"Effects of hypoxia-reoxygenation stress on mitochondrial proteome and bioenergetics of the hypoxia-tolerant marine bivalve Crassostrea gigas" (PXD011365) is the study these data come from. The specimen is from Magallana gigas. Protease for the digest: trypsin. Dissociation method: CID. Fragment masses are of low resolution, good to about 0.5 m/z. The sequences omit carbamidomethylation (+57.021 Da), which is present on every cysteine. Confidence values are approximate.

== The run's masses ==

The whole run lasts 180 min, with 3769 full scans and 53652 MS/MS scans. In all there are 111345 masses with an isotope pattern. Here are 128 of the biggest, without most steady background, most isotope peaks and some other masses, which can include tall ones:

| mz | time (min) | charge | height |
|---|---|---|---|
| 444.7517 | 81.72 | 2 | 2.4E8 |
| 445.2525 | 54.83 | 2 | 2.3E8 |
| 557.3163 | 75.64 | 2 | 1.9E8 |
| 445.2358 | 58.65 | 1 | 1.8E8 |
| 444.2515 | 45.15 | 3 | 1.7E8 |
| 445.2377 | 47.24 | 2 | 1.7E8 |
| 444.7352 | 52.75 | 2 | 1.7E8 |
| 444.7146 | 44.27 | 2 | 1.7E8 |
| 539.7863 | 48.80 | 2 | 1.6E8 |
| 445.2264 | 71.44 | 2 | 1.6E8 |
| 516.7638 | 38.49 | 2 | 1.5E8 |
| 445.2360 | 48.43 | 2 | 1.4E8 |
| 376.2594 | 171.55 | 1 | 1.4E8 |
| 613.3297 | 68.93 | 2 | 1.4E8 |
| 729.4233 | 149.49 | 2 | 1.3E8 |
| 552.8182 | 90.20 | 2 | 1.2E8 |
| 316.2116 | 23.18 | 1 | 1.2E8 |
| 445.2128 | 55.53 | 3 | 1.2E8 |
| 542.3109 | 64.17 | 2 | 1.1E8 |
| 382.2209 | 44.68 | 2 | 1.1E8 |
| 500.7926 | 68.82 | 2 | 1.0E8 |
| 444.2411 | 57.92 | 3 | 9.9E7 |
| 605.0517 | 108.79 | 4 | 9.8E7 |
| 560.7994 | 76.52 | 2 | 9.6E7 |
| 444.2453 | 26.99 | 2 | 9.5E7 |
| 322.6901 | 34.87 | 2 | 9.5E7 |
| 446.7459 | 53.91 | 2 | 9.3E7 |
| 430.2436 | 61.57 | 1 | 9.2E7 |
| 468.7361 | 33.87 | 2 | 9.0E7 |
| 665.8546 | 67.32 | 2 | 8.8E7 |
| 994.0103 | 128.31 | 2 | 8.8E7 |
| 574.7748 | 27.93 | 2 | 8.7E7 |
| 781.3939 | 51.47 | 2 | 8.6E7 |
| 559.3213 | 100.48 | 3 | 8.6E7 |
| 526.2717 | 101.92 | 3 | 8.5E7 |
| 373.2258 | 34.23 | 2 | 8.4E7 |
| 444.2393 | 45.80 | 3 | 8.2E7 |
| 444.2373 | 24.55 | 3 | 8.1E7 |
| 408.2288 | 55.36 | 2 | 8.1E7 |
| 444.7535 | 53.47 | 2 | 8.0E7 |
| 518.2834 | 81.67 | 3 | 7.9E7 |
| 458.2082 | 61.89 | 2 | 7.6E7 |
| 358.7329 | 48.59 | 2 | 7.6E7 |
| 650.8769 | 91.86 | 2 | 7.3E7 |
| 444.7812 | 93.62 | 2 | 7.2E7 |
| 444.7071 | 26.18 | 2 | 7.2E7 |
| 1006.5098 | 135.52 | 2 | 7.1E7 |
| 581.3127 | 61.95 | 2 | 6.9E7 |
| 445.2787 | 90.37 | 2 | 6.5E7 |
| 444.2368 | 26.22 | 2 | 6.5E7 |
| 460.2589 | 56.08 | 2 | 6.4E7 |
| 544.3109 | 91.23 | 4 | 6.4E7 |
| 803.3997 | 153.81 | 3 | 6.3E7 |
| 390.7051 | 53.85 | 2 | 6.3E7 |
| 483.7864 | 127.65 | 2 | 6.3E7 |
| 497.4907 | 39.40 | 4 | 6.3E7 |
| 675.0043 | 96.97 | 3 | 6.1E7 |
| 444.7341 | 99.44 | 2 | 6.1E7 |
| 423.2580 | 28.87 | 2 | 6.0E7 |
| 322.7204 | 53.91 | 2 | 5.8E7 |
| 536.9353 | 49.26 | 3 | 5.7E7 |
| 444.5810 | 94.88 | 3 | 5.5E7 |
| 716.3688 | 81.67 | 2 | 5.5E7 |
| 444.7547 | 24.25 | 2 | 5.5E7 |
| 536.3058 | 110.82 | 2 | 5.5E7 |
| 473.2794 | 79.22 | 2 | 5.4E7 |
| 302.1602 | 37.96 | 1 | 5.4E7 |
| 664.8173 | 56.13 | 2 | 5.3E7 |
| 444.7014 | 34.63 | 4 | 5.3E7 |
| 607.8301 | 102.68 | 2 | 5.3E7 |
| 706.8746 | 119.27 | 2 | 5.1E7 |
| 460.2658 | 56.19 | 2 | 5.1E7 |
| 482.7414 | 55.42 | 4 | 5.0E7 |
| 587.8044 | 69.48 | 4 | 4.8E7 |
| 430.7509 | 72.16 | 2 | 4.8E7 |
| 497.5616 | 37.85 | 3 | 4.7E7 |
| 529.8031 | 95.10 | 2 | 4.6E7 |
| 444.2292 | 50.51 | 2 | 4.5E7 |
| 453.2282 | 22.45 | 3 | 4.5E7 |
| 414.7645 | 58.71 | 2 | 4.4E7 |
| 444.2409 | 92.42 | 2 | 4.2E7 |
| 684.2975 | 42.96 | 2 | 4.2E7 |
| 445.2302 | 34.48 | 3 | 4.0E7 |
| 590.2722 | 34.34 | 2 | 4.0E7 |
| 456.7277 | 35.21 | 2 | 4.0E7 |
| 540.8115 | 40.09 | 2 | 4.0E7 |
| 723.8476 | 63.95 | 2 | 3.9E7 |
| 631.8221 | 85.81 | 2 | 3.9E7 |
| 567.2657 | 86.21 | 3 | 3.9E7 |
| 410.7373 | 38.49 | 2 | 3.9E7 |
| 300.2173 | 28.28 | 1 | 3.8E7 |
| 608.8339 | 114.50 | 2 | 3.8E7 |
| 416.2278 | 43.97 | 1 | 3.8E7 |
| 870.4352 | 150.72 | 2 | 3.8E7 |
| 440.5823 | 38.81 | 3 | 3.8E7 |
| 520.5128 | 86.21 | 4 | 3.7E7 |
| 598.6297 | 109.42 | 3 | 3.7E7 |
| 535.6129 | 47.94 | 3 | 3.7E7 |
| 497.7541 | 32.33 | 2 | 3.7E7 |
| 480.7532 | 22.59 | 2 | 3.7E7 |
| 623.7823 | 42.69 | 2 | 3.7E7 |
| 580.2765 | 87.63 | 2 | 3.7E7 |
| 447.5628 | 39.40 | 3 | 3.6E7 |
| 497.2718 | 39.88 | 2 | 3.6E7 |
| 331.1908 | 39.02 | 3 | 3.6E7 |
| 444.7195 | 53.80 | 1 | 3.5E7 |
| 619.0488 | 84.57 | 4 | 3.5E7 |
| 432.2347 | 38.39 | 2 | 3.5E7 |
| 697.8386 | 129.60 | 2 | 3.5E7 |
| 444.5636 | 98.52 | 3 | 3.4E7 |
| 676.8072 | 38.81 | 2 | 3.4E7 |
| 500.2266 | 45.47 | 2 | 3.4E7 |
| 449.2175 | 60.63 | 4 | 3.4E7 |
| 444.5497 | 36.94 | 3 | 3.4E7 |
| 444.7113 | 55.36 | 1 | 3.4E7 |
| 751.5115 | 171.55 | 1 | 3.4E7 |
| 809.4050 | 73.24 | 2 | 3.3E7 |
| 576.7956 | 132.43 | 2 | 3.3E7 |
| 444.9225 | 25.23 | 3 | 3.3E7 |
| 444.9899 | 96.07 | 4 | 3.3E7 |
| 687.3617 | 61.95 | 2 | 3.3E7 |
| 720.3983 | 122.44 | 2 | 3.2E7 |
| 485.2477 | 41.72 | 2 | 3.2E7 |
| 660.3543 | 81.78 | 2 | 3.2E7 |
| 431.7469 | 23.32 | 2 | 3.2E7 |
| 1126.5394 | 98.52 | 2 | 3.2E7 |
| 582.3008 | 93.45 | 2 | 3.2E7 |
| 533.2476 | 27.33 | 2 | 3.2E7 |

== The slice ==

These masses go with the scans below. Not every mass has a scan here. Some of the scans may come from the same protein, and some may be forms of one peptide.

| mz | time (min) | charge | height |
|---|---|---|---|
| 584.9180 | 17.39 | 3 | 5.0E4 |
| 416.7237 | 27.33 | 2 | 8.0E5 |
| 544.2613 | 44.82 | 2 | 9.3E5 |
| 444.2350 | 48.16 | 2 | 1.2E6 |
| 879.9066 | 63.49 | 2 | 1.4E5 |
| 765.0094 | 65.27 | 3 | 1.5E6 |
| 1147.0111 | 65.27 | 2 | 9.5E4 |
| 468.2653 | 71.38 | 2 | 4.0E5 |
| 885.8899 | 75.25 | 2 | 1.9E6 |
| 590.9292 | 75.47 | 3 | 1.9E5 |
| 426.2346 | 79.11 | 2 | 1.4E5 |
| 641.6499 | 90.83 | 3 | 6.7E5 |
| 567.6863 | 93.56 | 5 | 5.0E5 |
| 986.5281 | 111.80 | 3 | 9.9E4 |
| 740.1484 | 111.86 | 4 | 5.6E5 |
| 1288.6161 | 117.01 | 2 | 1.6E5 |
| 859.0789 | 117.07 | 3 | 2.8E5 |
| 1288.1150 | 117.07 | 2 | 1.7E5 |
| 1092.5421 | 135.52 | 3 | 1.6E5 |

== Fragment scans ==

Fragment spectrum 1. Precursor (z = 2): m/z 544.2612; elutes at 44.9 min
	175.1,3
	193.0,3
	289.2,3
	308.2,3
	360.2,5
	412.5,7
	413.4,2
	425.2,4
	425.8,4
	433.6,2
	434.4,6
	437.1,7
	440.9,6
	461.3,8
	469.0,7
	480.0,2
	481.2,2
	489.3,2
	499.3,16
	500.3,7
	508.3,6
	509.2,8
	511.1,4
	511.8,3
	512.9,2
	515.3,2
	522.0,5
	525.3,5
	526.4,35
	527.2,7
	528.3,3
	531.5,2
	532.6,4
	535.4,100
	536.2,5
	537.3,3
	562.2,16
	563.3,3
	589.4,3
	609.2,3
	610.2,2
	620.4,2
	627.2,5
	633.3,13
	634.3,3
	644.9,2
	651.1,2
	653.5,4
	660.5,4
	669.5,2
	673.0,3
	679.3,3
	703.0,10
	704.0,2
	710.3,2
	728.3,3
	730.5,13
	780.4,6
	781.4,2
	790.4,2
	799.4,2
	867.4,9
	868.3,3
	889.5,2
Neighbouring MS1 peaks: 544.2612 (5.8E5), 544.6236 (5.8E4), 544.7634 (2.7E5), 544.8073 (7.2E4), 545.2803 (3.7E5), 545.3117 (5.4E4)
Explained peaks: {"535.4": "p-H2O²⁺", "526.4": "b5", "562.2": "y5", "633.3": "y6", "867.4": "y8", "509.2": "b5-NH3", "461.3": "y4", "527.2": "b5 13C", "437.1": "b4-H2O", "780.4": "y7", "508.3": "b5-H2O", "360.2": "y3", "627.2": "b6", "289.2": "y2", "609.2": "b6-H2O", "563.3": "y5 13C", "868.3": "y8 13C", "193.0": "a2", "728.3": "b7", "634.3": "y6 13C", "175.1": "y1", "799.4": "b8", "710.3": "b7-H2O"}
Plausible peptides:
1) GYSFATTANR 0.99

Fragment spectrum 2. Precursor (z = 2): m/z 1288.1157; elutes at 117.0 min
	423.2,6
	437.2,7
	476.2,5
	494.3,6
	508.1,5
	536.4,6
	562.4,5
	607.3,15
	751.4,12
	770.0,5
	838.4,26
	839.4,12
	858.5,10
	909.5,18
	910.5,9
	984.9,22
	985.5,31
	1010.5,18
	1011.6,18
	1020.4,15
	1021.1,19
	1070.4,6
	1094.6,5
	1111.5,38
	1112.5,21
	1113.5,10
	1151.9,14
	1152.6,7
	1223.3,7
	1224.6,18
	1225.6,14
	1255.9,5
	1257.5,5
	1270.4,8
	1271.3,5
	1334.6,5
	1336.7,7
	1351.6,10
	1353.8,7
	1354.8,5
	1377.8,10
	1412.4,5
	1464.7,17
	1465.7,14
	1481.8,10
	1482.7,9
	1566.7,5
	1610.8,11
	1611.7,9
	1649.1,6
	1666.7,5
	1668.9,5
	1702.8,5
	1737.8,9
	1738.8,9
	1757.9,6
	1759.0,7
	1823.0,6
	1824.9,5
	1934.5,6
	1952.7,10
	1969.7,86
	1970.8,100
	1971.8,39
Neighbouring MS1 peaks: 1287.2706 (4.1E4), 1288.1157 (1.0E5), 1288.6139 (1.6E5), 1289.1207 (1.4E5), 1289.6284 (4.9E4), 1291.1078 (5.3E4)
Explained peaks: {"1111.5": "y11", "838.4": "y8", "984.9": "y18²⁺", "1112.5": "y11 13C", "1224.6": "y12", "1011.6": "y19-H2O²⁺", "1010.5": "y10", "909.5": "y9", "1464.7": "b12", "1020.4": "y19²⁺", "607.3": "b5", "1151.9": "y21²⁺", "1465.7": "b12 13C", "1225.6": "y12 13C", "839.4": "y8 13C", "751.4": "y7", "1610.8": "y15", "1481.8": "y14", "1351.6": "b11", "910.5": "y9 13C", "1737.8": "b15", "1482.7": "y14 13C", "1611.7": "y15 13C", "1738.8": "b15 13C", "1353.8": "y13", "437.2": "b3", "1759.0": "y16 13C", "1336.7": "y13-NH3", "536.4": "b4", "1757.9": "y16", "1354.8": "y13 13C", "1334.6": "b11-NH3", "1824.9": "b16", "508.1": "a4", "476.2": "y4", "1666.7": "b14"}
Plausible peptides:
1) LCYVAPNFEQEITTASSTSSLEK 0.99

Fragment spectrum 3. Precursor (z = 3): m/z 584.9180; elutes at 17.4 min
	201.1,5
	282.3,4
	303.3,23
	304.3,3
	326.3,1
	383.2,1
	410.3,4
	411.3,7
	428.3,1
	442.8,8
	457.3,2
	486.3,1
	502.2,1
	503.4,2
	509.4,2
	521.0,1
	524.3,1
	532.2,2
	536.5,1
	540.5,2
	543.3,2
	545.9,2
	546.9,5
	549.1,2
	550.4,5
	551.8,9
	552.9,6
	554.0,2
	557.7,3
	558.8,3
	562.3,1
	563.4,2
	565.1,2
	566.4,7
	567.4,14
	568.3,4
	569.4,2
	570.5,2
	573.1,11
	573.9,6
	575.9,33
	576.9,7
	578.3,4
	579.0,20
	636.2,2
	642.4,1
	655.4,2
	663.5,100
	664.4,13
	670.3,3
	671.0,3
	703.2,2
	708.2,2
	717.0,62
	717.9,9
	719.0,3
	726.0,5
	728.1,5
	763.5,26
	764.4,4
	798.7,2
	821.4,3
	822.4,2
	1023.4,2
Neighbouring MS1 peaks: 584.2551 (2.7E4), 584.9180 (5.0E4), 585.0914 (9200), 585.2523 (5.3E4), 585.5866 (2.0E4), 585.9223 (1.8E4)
Explained peaks: {"663.5": "y11²⁺", "717.0": "b13-H2O²⁺", "763.5": "y13²⁺", "303.3": "y2", "579.0": "p-H2O³⁺", "442.8": "y11³⁺", "411.3": "b4-NH3", "726.0": "b13²⁺", "550.4": "y9²⁺", "728.1": "y12²⁺", "457.3": "y7²⁺"}
Plausible peptides:
1) QVAEPEGENDHEDQR 0.99

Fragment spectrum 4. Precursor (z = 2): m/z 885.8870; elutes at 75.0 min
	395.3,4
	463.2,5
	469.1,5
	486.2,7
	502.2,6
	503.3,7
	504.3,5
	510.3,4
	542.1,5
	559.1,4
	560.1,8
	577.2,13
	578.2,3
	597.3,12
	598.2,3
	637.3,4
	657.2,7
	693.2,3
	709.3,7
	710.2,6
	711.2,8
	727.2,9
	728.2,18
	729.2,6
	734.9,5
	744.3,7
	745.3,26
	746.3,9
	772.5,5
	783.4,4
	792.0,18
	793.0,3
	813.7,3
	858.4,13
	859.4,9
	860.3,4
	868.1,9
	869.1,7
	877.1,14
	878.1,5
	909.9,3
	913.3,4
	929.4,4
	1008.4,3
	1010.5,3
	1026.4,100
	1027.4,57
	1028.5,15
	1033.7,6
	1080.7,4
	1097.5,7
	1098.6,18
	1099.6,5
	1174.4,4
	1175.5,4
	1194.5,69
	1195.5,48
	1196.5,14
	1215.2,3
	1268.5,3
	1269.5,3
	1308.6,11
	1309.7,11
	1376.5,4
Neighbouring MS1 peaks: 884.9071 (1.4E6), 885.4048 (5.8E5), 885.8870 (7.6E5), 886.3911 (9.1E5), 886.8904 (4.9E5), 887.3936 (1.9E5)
Explained peaks: {"1026.4": "y9", "1194.5": "y11", "1195.5": "y11 13C", "745.3": "b7", "792.0": "y14²⁺", "728.2": "b7-NH3", "877.1": "p-H2O²⁺", "577.2": "b5", "858.4": "y7", "597.3": "y5", "1308.6": "y12", "1309.7": "y12 13C", "727.2": "b7-H2O or y6-NH3", "746.3": "b7 13C", "560.1": "b5-NH3", "744.3": "y6", "657.2": "b6-NH3", "1097.5": "y10", "729.2": "b7-NH3 13C", "463.2": "b4", "734.9": "y13²⁺", "913.3": "b9", "1174.4": "b11", "929.4": "y8", "559.1": "b5-H2O", "395.3": "y3", "510.3": "y4", "1376.5": "b13", "1008.4": "y9-H2O", "598.2": "y5 13C", "1010.5": "b10-NH3", "578.2": "b5 13C"}
Plausible peptides:
1) TSNCNPAPANFSDFTK 0.99

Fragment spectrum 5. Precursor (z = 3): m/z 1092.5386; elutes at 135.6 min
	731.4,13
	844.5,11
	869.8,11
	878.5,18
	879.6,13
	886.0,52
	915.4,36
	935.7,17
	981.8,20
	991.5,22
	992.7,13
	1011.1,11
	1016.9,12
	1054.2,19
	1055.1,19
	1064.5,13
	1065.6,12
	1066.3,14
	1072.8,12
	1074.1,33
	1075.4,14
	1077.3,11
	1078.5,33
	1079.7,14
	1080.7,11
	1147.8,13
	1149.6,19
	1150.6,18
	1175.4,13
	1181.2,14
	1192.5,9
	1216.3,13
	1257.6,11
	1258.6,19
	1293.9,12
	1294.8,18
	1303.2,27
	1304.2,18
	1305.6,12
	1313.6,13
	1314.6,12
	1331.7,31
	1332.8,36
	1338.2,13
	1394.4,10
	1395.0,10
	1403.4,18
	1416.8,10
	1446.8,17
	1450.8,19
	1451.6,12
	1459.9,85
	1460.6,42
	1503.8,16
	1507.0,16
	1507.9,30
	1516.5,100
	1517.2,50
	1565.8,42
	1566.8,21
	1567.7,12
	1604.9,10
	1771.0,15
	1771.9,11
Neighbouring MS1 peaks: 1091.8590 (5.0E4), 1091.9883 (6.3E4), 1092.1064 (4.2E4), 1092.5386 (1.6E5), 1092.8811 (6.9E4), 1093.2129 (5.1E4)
Explained peaks: {"1516.5": "b27²⁺", "1459.9": "b26²⁺", "915.4": "y8", "1078.5": "y9", "981.8": "y18²⁺", "1149.6": "y10", "1450.8": "b26-H2O²⁺", "1403.4": "b25²⁺", "1150.6": "y10 13C", "1446.8": "y13", "1503.8": "y14", "1079.7": "y9 13C", "1216.3": "b22²⁺", "1313.6": "b11", "1314.6": "b11 13C", "844.5": "y7", "1604.9": "y15"}
Plausible peptides:
1) NLNSHLEM(ox)QETPFLTGPSLAYADCVLLPK with an M+1 precursor 0.50
2) N(deam)LNSHLEM(ox)QETPFLTGPSLAYADCVLLPK 0.15
3) NLN(deam)SHLEM(ox)QETPFLTGPSLAYADCVLLPK 0.15
4) NLNSHLEM(ox)Q(deam)ETPFLTGPSLAYADCVLLPK 0.05

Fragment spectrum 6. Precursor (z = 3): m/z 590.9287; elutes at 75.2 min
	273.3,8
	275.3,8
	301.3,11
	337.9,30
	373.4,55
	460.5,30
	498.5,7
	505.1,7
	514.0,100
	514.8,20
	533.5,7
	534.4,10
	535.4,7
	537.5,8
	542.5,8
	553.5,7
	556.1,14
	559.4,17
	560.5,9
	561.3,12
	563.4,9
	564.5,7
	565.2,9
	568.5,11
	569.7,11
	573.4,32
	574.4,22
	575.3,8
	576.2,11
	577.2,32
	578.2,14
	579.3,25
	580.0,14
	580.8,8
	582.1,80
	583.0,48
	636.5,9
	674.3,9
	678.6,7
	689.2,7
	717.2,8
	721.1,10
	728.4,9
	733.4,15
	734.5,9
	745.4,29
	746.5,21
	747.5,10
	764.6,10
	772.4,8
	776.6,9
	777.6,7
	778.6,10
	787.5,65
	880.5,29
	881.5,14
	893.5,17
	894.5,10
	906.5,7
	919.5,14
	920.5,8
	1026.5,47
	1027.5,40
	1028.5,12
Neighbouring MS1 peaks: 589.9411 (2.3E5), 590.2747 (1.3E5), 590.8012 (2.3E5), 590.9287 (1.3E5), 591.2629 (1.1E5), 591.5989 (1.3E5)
The same neutral mass as scan 4, at another charge and at about the same time. The peaks in common include that scan's b5, b7 and y9.
Explained peaks: {"514.0": "y9²⁺", "1026.5": "y9", "577.2": "b5", "337.9": "b6²⁺", "745.4": "b7", "578.2": "b5 13C", "674.3": "b6", "728.4": "b7-NH3", "275.3": "a3"}
Plausible peptides:
1) TSNCNPAPANFSDFTK 0.90

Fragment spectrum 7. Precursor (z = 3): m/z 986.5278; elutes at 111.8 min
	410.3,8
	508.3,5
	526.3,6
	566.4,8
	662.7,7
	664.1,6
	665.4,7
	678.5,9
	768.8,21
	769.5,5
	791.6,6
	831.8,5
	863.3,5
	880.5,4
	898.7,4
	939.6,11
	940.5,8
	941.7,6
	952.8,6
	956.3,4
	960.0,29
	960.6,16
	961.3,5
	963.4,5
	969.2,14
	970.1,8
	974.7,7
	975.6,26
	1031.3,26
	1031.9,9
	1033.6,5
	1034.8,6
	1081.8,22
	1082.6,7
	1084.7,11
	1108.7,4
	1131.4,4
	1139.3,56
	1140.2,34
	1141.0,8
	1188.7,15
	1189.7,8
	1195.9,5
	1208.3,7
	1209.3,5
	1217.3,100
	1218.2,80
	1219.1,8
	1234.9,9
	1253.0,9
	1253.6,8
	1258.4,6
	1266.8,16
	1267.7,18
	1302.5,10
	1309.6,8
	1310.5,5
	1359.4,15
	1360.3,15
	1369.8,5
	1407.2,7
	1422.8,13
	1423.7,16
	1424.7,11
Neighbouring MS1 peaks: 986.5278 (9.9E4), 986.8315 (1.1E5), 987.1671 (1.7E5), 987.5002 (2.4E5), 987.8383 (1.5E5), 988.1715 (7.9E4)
Explained peaks: {"768.8": "y14²⁺", "1422.8": "b15", "1253.0": "y24²⁺", "678.5": "y6", "1309.6": "y25²⁺", "791.6": "y7", "1033.6": "y10", "898.7": "b18²⁺"}
Plausible peptides:
1) AGIVLDSGDSVTHAVPIYEGNALPHAILK 0.90

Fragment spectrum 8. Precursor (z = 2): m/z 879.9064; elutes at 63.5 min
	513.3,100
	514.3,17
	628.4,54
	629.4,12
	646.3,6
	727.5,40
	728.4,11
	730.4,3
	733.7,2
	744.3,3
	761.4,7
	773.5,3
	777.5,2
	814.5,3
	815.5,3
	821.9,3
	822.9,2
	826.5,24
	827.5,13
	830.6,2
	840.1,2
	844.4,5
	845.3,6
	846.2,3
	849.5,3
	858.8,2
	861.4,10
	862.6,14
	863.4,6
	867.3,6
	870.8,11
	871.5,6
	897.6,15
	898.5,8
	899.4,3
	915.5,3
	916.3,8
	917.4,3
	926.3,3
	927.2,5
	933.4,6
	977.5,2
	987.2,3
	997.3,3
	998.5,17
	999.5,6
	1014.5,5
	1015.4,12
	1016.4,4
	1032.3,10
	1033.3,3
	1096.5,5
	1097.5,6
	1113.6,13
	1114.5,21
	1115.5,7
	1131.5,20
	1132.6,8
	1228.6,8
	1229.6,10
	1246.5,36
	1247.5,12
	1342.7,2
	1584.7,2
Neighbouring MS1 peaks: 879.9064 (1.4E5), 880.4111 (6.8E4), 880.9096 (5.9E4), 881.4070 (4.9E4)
Explained peaks: {"513.3": "y4", "628.4": "y5", "727.5": "y6", "1246.5": "b12", "826.5": "y7", "1114.5": "b11-NH3", "1131.5": "b11", "998.5": "y9", "897.6": "y8", "862.6": "b8", "827.5": "y7 13C", "1113.6": "y10", "1015.4": "b10-NH3", "1247.5": "b12 13C", "728.4": "y6 13C", "870.8": "p-H2O²⁺", "1229.6": "b12-NH3", "1032.3": "b10", "1228.6": "y11", "898.5": "y8 13C", "916.3": "b9-NH3", "1132.6": "b11 13C", "1115.5": "b11-NH3 13C", "761.4": "b7", "646.3": "b6", "999.5": "y9 13C", "933.4": "b9", "845.3": "b8-NH3", "863.4": "b8 13C", "844.4": "b8-H2O", "1014.5": "b10-H2O", "1096.5": "y10-NH3", "1016.4": "b10-NH3 13C", "1033.3": "b10 13C", "814.5": "y15²⁺", "915.5": "b9-H2O", "744.3": "b7-NH3", "846.2": "b8-NH3 13C", "917.4": "b9-NH3 13C", "1342.7": "y12", "1584.7": "b15"}
Plausible peptides:
1) MGNNNDDTAVVDPQLR 0.99

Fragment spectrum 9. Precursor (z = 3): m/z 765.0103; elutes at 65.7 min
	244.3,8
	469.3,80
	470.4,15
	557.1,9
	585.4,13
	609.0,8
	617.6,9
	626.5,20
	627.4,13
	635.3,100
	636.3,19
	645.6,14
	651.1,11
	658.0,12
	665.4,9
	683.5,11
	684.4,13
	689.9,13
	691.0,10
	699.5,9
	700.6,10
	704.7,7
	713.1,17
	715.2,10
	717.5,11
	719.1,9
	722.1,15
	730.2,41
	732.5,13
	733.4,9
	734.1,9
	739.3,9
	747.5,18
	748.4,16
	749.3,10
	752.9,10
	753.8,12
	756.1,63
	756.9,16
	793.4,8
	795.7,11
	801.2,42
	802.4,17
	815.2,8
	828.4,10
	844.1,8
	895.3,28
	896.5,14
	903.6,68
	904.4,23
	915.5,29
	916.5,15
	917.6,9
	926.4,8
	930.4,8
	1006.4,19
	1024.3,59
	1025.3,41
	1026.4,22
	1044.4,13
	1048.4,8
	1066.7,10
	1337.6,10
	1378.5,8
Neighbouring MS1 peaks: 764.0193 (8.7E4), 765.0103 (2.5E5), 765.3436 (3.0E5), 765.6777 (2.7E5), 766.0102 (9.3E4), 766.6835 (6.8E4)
Explained peaks: {"635.3": "y11²⁺", "469.3": "y4", "903.6": "y15²⁺", "1024.3": "b8", "1025.3": "b8 13C", "915.5": "y8", "895.3": "b7", "1006.4": "b8-H2O", "722.1": "y18³⁺", "916.5": "y8 13C", "470.4": "y4 13C", "896.5": "b7 13C", "645.6": "y16³⁺", "1044.4": "y9", "689.9": "b11²⁺", "585.4": "b5", "732.5": "b6", "715.2": "b6-NH3", "828.4": "y7", "1378.5": "b11", "244.3": "y2"}
Plausible peptides:
1) (ac)-SDDKPFYEPQESDEDPKPK 0.99

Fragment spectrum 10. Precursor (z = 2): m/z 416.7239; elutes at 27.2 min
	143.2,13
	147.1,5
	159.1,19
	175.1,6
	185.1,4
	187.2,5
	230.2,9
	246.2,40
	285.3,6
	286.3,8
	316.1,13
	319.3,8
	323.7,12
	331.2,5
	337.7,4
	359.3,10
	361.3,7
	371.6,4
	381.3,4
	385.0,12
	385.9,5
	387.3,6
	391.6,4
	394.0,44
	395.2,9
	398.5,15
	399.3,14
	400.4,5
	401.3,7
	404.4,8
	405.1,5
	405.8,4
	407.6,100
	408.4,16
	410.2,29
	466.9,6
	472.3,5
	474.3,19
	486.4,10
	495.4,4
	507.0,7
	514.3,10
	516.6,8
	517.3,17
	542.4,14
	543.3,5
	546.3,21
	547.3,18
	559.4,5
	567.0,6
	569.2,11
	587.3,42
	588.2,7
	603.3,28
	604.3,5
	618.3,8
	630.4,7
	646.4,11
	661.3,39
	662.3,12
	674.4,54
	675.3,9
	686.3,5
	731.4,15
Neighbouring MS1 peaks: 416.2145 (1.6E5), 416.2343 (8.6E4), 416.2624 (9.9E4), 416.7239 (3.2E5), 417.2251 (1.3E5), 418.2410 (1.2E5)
Explained peaks: {"407.6": "p-H2O²⁺", "674.4": "y6", "587.3": "b6", "246.2": "y2", "603.3": "y5", "159.1": "b2", "474.3": "y4", "731.4": "y7", "569.2": "b6-H2O", "359.3": "b4", "230.2": "b3", "675.3": "y6 13C", "361.3": "y3", "588.2": "b6 13C", "686.3": "b7", "147.1": "y1", "604.3": "y5 13C", "472.3": "b5", "331.2": "a4", "337.7": "y6²⁺"}
Plausible peptides:
1) TGAELDVK 0.99

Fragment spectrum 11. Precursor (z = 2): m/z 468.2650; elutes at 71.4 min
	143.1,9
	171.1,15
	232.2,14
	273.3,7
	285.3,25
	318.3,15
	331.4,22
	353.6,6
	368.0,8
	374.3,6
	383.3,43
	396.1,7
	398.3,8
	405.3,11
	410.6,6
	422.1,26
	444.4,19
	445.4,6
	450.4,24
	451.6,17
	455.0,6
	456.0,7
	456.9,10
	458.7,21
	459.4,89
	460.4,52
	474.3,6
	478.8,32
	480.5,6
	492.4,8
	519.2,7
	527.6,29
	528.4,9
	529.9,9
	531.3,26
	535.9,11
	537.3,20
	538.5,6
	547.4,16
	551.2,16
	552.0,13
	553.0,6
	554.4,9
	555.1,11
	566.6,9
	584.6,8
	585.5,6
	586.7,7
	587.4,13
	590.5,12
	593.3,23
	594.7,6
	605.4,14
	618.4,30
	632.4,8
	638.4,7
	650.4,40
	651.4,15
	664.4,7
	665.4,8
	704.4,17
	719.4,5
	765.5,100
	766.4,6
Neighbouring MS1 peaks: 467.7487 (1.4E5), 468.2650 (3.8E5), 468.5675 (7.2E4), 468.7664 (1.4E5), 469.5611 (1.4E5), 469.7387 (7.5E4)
Explained peaks: {"765.5": "y7", "459.4": "p-H2O²⁺", "383.3": "y7²⁺", "618.4": "y6", "531.3": "y5", "331.4": "y3", "444.4": "y4", "704.4": "b7", "171.1": "b2", "318.3": "b3", "605.4": "b6", "232.2": "y2", "587.4": "b6-H2O", "405.3": "b4", "143.1": "a2", "492.4": "b5", "445.4": "y4 13C", "766.4": "y7 13C", "474.3": "b5-H2O"}
Plausible peptides:
1) AVFSSIVGR 0.90

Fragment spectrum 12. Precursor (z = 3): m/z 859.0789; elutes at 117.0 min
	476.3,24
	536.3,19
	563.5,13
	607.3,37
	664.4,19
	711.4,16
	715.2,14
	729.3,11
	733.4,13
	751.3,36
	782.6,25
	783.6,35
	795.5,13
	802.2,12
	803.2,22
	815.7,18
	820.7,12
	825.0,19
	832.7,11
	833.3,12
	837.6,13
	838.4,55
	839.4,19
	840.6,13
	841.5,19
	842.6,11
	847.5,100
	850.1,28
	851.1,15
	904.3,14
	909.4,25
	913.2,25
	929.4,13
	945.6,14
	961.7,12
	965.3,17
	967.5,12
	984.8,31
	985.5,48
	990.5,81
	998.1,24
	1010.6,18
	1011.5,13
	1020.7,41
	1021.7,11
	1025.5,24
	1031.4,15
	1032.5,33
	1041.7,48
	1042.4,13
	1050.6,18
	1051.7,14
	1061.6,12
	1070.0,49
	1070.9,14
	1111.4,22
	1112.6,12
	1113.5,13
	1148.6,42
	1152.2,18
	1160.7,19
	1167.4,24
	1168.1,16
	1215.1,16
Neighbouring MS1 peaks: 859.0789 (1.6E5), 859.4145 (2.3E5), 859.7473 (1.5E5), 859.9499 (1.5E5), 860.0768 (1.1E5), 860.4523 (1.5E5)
Same neutral mass as scan 2, in a different charge state and at about the same time. Recurring here: scan 2's b5, y4, y7, y8, y9, y10, y18²⁺ and y19²⁺.
Explained peaks: {"838.4": "y8", "1070.0": "y20²⁺", "1041.7": "b19-H2O²⁺", "1020.7": "y19²⁺", "607.3": "b5", "751.3": "y7", "783.6": "b13²⁺", "984.8": "y18²⁺", "909.4": "y9", "476.3": "y4", "998.1": "b18-H2O²⁺", "825.0": "b14-H2O²⁺", "664.4": "y6", "536.3": "b4", "839.4": "y8 13C", "1010.6": "y10", "1050.6": "b19²⁺", "1215.1": "b22²⁺", "1011.5": "y10 13C"}
Plausible peptides:
1) LCYVAPNFEQEITTASSTSSLEK 0.99

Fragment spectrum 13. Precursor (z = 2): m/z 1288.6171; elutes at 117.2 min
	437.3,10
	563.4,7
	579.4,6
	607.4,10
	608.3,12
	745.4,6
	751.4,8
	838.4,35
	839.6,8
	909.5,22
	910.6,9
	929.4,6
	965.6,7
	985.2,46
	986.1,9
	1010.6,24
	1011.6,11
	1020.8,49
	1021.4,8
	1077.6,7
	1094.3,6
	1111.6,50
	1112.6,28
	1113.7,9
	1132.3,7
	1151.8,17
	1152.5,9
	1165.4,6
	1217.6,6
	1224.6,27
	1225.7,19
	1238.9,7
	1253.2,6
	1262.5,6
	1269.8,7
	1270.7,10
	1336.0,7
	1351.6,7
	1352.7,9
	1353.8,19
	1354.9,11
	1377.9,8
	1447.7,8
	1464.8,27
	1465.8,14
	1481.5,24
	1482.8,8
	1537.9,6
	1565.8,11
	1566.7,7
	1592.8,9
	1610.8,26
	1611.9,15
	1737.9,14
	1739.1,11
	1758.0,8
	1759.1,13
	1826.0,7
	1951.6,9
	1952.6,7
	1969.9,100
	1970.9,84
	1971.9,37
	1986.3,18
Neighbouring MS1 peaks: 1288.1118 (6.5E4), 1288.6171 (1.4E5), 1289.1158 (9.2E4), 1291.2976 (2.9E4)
Explained peaks: {"1111.6": "y11", "1020.8": "y19²⁺", "985.2": "y18²⁺", "838.4": "y8", "1112.6": "y11 13C", "1224.6": "y12", "1464.8": "b12", "1610.8": "y15", "1010.6": "y10", "909.5": "y9", "1353.8": "y13", "1225.7": "y12 13C", "1151.8": "y21²⁺", "1611.9": "y15 13C", "1465.8": "b12 13C", "1737.9": "b15", "1354.9": "y13 13C", "1011.6": "y10 13C", "1565.8": "b13", "1739.1": "b15 13C", "437.3": "b3", "607.4": "b5", "910.6": "y9 13C", "1592.8": "y15-H2O", "1758.0": "y16", "1447.7": "b12-NH3", "751.4": "y7", "563.4": "y5", "1566.7": "b13 13C", "965.6": "b8", "1077.6": "b9-NH3", "1351.6": "b11", "579.4": "a5"}
Plausible peptides:
1) LCYVAPNFEQEITTASSTSSLEK with an M+1 precursor 0.80
2) LCYVAPN(deam)FEQEITTASSTSSLEK 0.15

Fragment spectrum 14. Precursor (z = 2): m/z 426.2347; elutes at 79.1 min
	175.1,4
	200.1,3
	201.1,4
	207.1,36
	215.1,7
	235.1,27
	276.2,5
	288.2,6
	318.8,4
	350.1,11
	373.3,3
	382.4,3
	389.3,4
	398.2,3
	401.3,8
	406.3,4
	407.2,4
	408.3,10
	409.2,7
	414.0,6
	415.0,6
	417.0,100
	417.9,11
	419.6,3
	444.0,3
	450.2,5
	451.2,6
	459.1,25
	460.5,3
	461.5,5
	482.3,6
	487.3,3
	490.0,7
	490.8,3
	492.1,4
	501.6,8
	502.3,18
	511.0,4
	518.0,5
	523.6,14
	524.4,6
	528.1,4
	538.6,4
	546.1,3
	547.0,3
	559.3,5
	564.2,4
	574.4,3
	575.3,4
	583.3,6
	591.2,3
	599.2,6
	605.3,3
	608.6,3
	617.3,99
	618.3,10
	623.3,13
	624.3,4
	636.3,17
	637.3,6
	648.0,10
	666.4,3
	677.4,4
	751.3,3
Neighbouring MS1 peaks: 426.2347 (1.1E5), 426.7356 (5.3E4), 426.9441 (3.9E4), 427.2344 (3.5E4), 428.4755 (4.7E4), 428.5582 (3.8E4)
Explained peaks: {"417.0": "p-H2O²⁺", "617.3": "y5", "207.1": "a2", "235.1": "b2", "502.3": "y4", "350.1": "b3", "618.3": "y5 13C", "401.3": "y3", "451.2": "b4", "288.2": "y2", "564.2": "b5", "677.4": "b6", "175.1": "y1"}
Plausible peptides:
1) SFDTLLR 0.99

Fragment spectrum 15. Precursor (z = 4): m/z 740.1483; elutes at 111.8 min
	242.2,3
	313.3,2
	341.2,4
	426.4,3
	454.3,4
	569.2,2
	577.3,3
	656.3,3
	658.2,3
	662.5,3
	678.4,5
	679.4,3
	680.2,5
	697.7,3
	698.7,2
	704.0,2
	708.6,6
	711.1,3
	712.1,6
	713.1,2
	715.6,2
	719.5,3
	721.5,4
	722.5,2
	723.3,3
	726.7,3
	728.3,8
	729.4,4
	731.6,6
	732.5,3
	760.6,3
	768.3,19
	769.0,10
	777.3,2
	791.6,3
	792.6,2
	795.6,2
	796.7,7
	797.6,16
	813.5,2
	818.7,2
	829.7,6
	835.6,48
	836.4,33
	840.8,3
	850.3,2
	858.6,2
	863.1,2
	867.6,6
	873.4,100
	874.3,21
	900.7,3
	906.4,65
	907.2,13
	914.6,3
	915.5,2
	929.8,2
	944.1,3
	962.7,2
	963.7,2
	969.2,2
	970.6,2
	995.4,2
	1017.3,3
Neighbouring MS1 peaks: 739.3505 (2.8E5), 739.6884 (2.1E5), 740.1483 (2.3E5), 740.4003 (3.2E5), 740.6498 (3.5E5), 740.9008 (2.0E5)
Explained peaks: {"873.4": "y25³⁺", "906.4": "y26³⁺", "835.6": "y24³⁺", "768.3": "y22³⁺ or y14²⁺", "712.1": "b15²⁺", "678.4": "y6", "454.3": "b5", "341.2": "b4", "791.6": "y7", "662.5": "b14²⁺", "656.3": "b7", "792.6": "y7 13C"}
Plausible peptides:
1) AGIVLDSGDSVTHAVPIYEGNALPHAILK 0.99

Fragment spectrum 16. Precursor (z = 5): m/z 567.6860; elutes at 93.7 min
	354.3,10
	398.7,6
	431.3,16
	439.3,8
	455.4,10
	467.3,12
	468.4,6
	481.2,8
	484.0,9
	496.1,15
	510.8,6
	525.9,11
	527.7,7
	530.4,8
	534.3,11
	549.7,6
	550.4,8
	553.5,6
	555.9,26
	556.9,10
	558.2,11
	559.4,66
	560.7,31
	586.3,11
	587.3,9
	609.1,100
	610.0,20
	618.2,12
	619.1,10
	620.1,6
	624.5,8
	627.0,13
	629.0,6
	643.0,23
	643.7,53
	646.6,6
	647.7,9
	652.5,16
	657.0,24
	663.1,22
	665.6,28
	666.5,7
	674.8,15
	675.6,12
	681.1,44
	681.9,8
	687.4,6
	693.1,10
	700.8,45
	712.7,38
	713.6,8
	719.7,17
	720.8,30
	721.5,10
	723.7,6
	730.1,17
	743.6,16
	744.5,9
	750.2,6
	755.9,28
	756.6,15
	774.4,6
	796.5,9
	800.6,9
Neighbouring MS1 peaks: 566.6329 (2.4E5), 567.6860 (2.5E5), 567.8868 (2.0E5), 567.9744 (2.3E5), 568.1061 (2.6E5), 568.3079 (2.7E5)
Explained peaks: none made
Plausible peptides: no reliable match

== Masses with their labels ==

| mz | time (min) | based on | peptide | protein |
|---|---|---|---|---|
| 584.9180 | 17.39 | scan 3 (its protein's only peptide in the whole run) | QVAEPEGENDHEDQR | protein-tyrosine-phosphatase (A0A8W8N3Q6) (rests on one peptide) |
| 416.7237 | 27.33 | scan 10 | TGAELDVK | Mitochondrial import inner membrane translocase subunit Tim21 (K1Q484) |
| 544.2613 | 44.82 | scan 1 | GYSFATTANR | Actin (A0A8W8LZS8) |
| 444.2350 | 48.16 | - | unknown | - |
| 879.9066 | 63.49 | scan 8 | MGNNNDDTAVVDPQLR | Glucose-methanol-choline oxidoreductase N-terminal domain-containing protein (A0A8W8J5C5) |
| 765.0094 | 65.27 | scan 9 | (ac)-SDDKPFYEPQESDEDPKPK | Chloride intracellular channel exc-4 (K1R973) |
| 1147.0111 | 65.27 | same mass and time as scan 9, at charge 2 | (ac)-SDDKPFYEPQESDEDPKPK | Chloride intracellular channel exc-4 (K1R973) |
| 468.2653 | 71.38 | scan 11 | AVFSSIVGR | Actin (A0A8W8LZS8) |
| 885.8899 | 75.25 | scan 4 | TSNCNPAPANFSDFTK | Profilin (K1PRV7) |
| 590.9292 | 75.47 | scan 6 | TSNCNPAPANFSDFTK | Profilin (K1PRV7) |
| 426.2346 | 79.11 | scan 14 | SFDTLLR | KY-like immunoglobulin-like domain-containing protein (A0A8W8J039) |
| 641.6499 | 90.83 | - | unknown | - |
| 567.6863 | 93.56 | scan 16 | unknown | - |
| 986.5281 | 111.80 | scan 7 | AGIVLDSGDSVTHAVPIYEGNALPHAILK | Actin (A0A8W8LZS8) |
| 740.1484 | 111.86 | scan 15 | AGIVLDSGDSVTHAVPIYEGNALPHAILK | Actin (A0A8W8LZS8) |
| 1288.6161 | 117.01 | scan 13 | LCYVAPNFEQEITTASSTSSLEK with an M+1 precursor (uncertain) | Actin (A0A8W8LZS8) |
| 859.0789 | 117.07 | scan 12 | LCYVAPNFEQEITTASSTSSLEK | Actin (A0A8W8LZS8) |
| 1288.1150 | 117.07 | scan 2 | LCYVAPNFEQEITTASSTSSLEK | Actin (A0A8W8LZS8) |
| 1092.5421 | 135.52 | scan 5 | NLNSHLEM(ox)QETPFLTGPSLAYADCVLLPK with an M+1 precursor (modification uncertain) | Chloride intracellular channel exc-4 (K1R973) |

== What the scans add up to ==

- Scans 1, 2, 7, 11, 12, 13 and 15: 4 peptides of Actin (A0A8W8LZS8, Magallana gigas). These scans cover residues 30-38, 146-174, 194-203 and 213-235 of its 372 residues.
- Scans 5 and 9: 2 peptides of Chloride intracellular channel exc-4 (CGI_10017823, K1R973, Magallana gigas). These scans cover residues 2-20 and 164-192 of its 292 residues.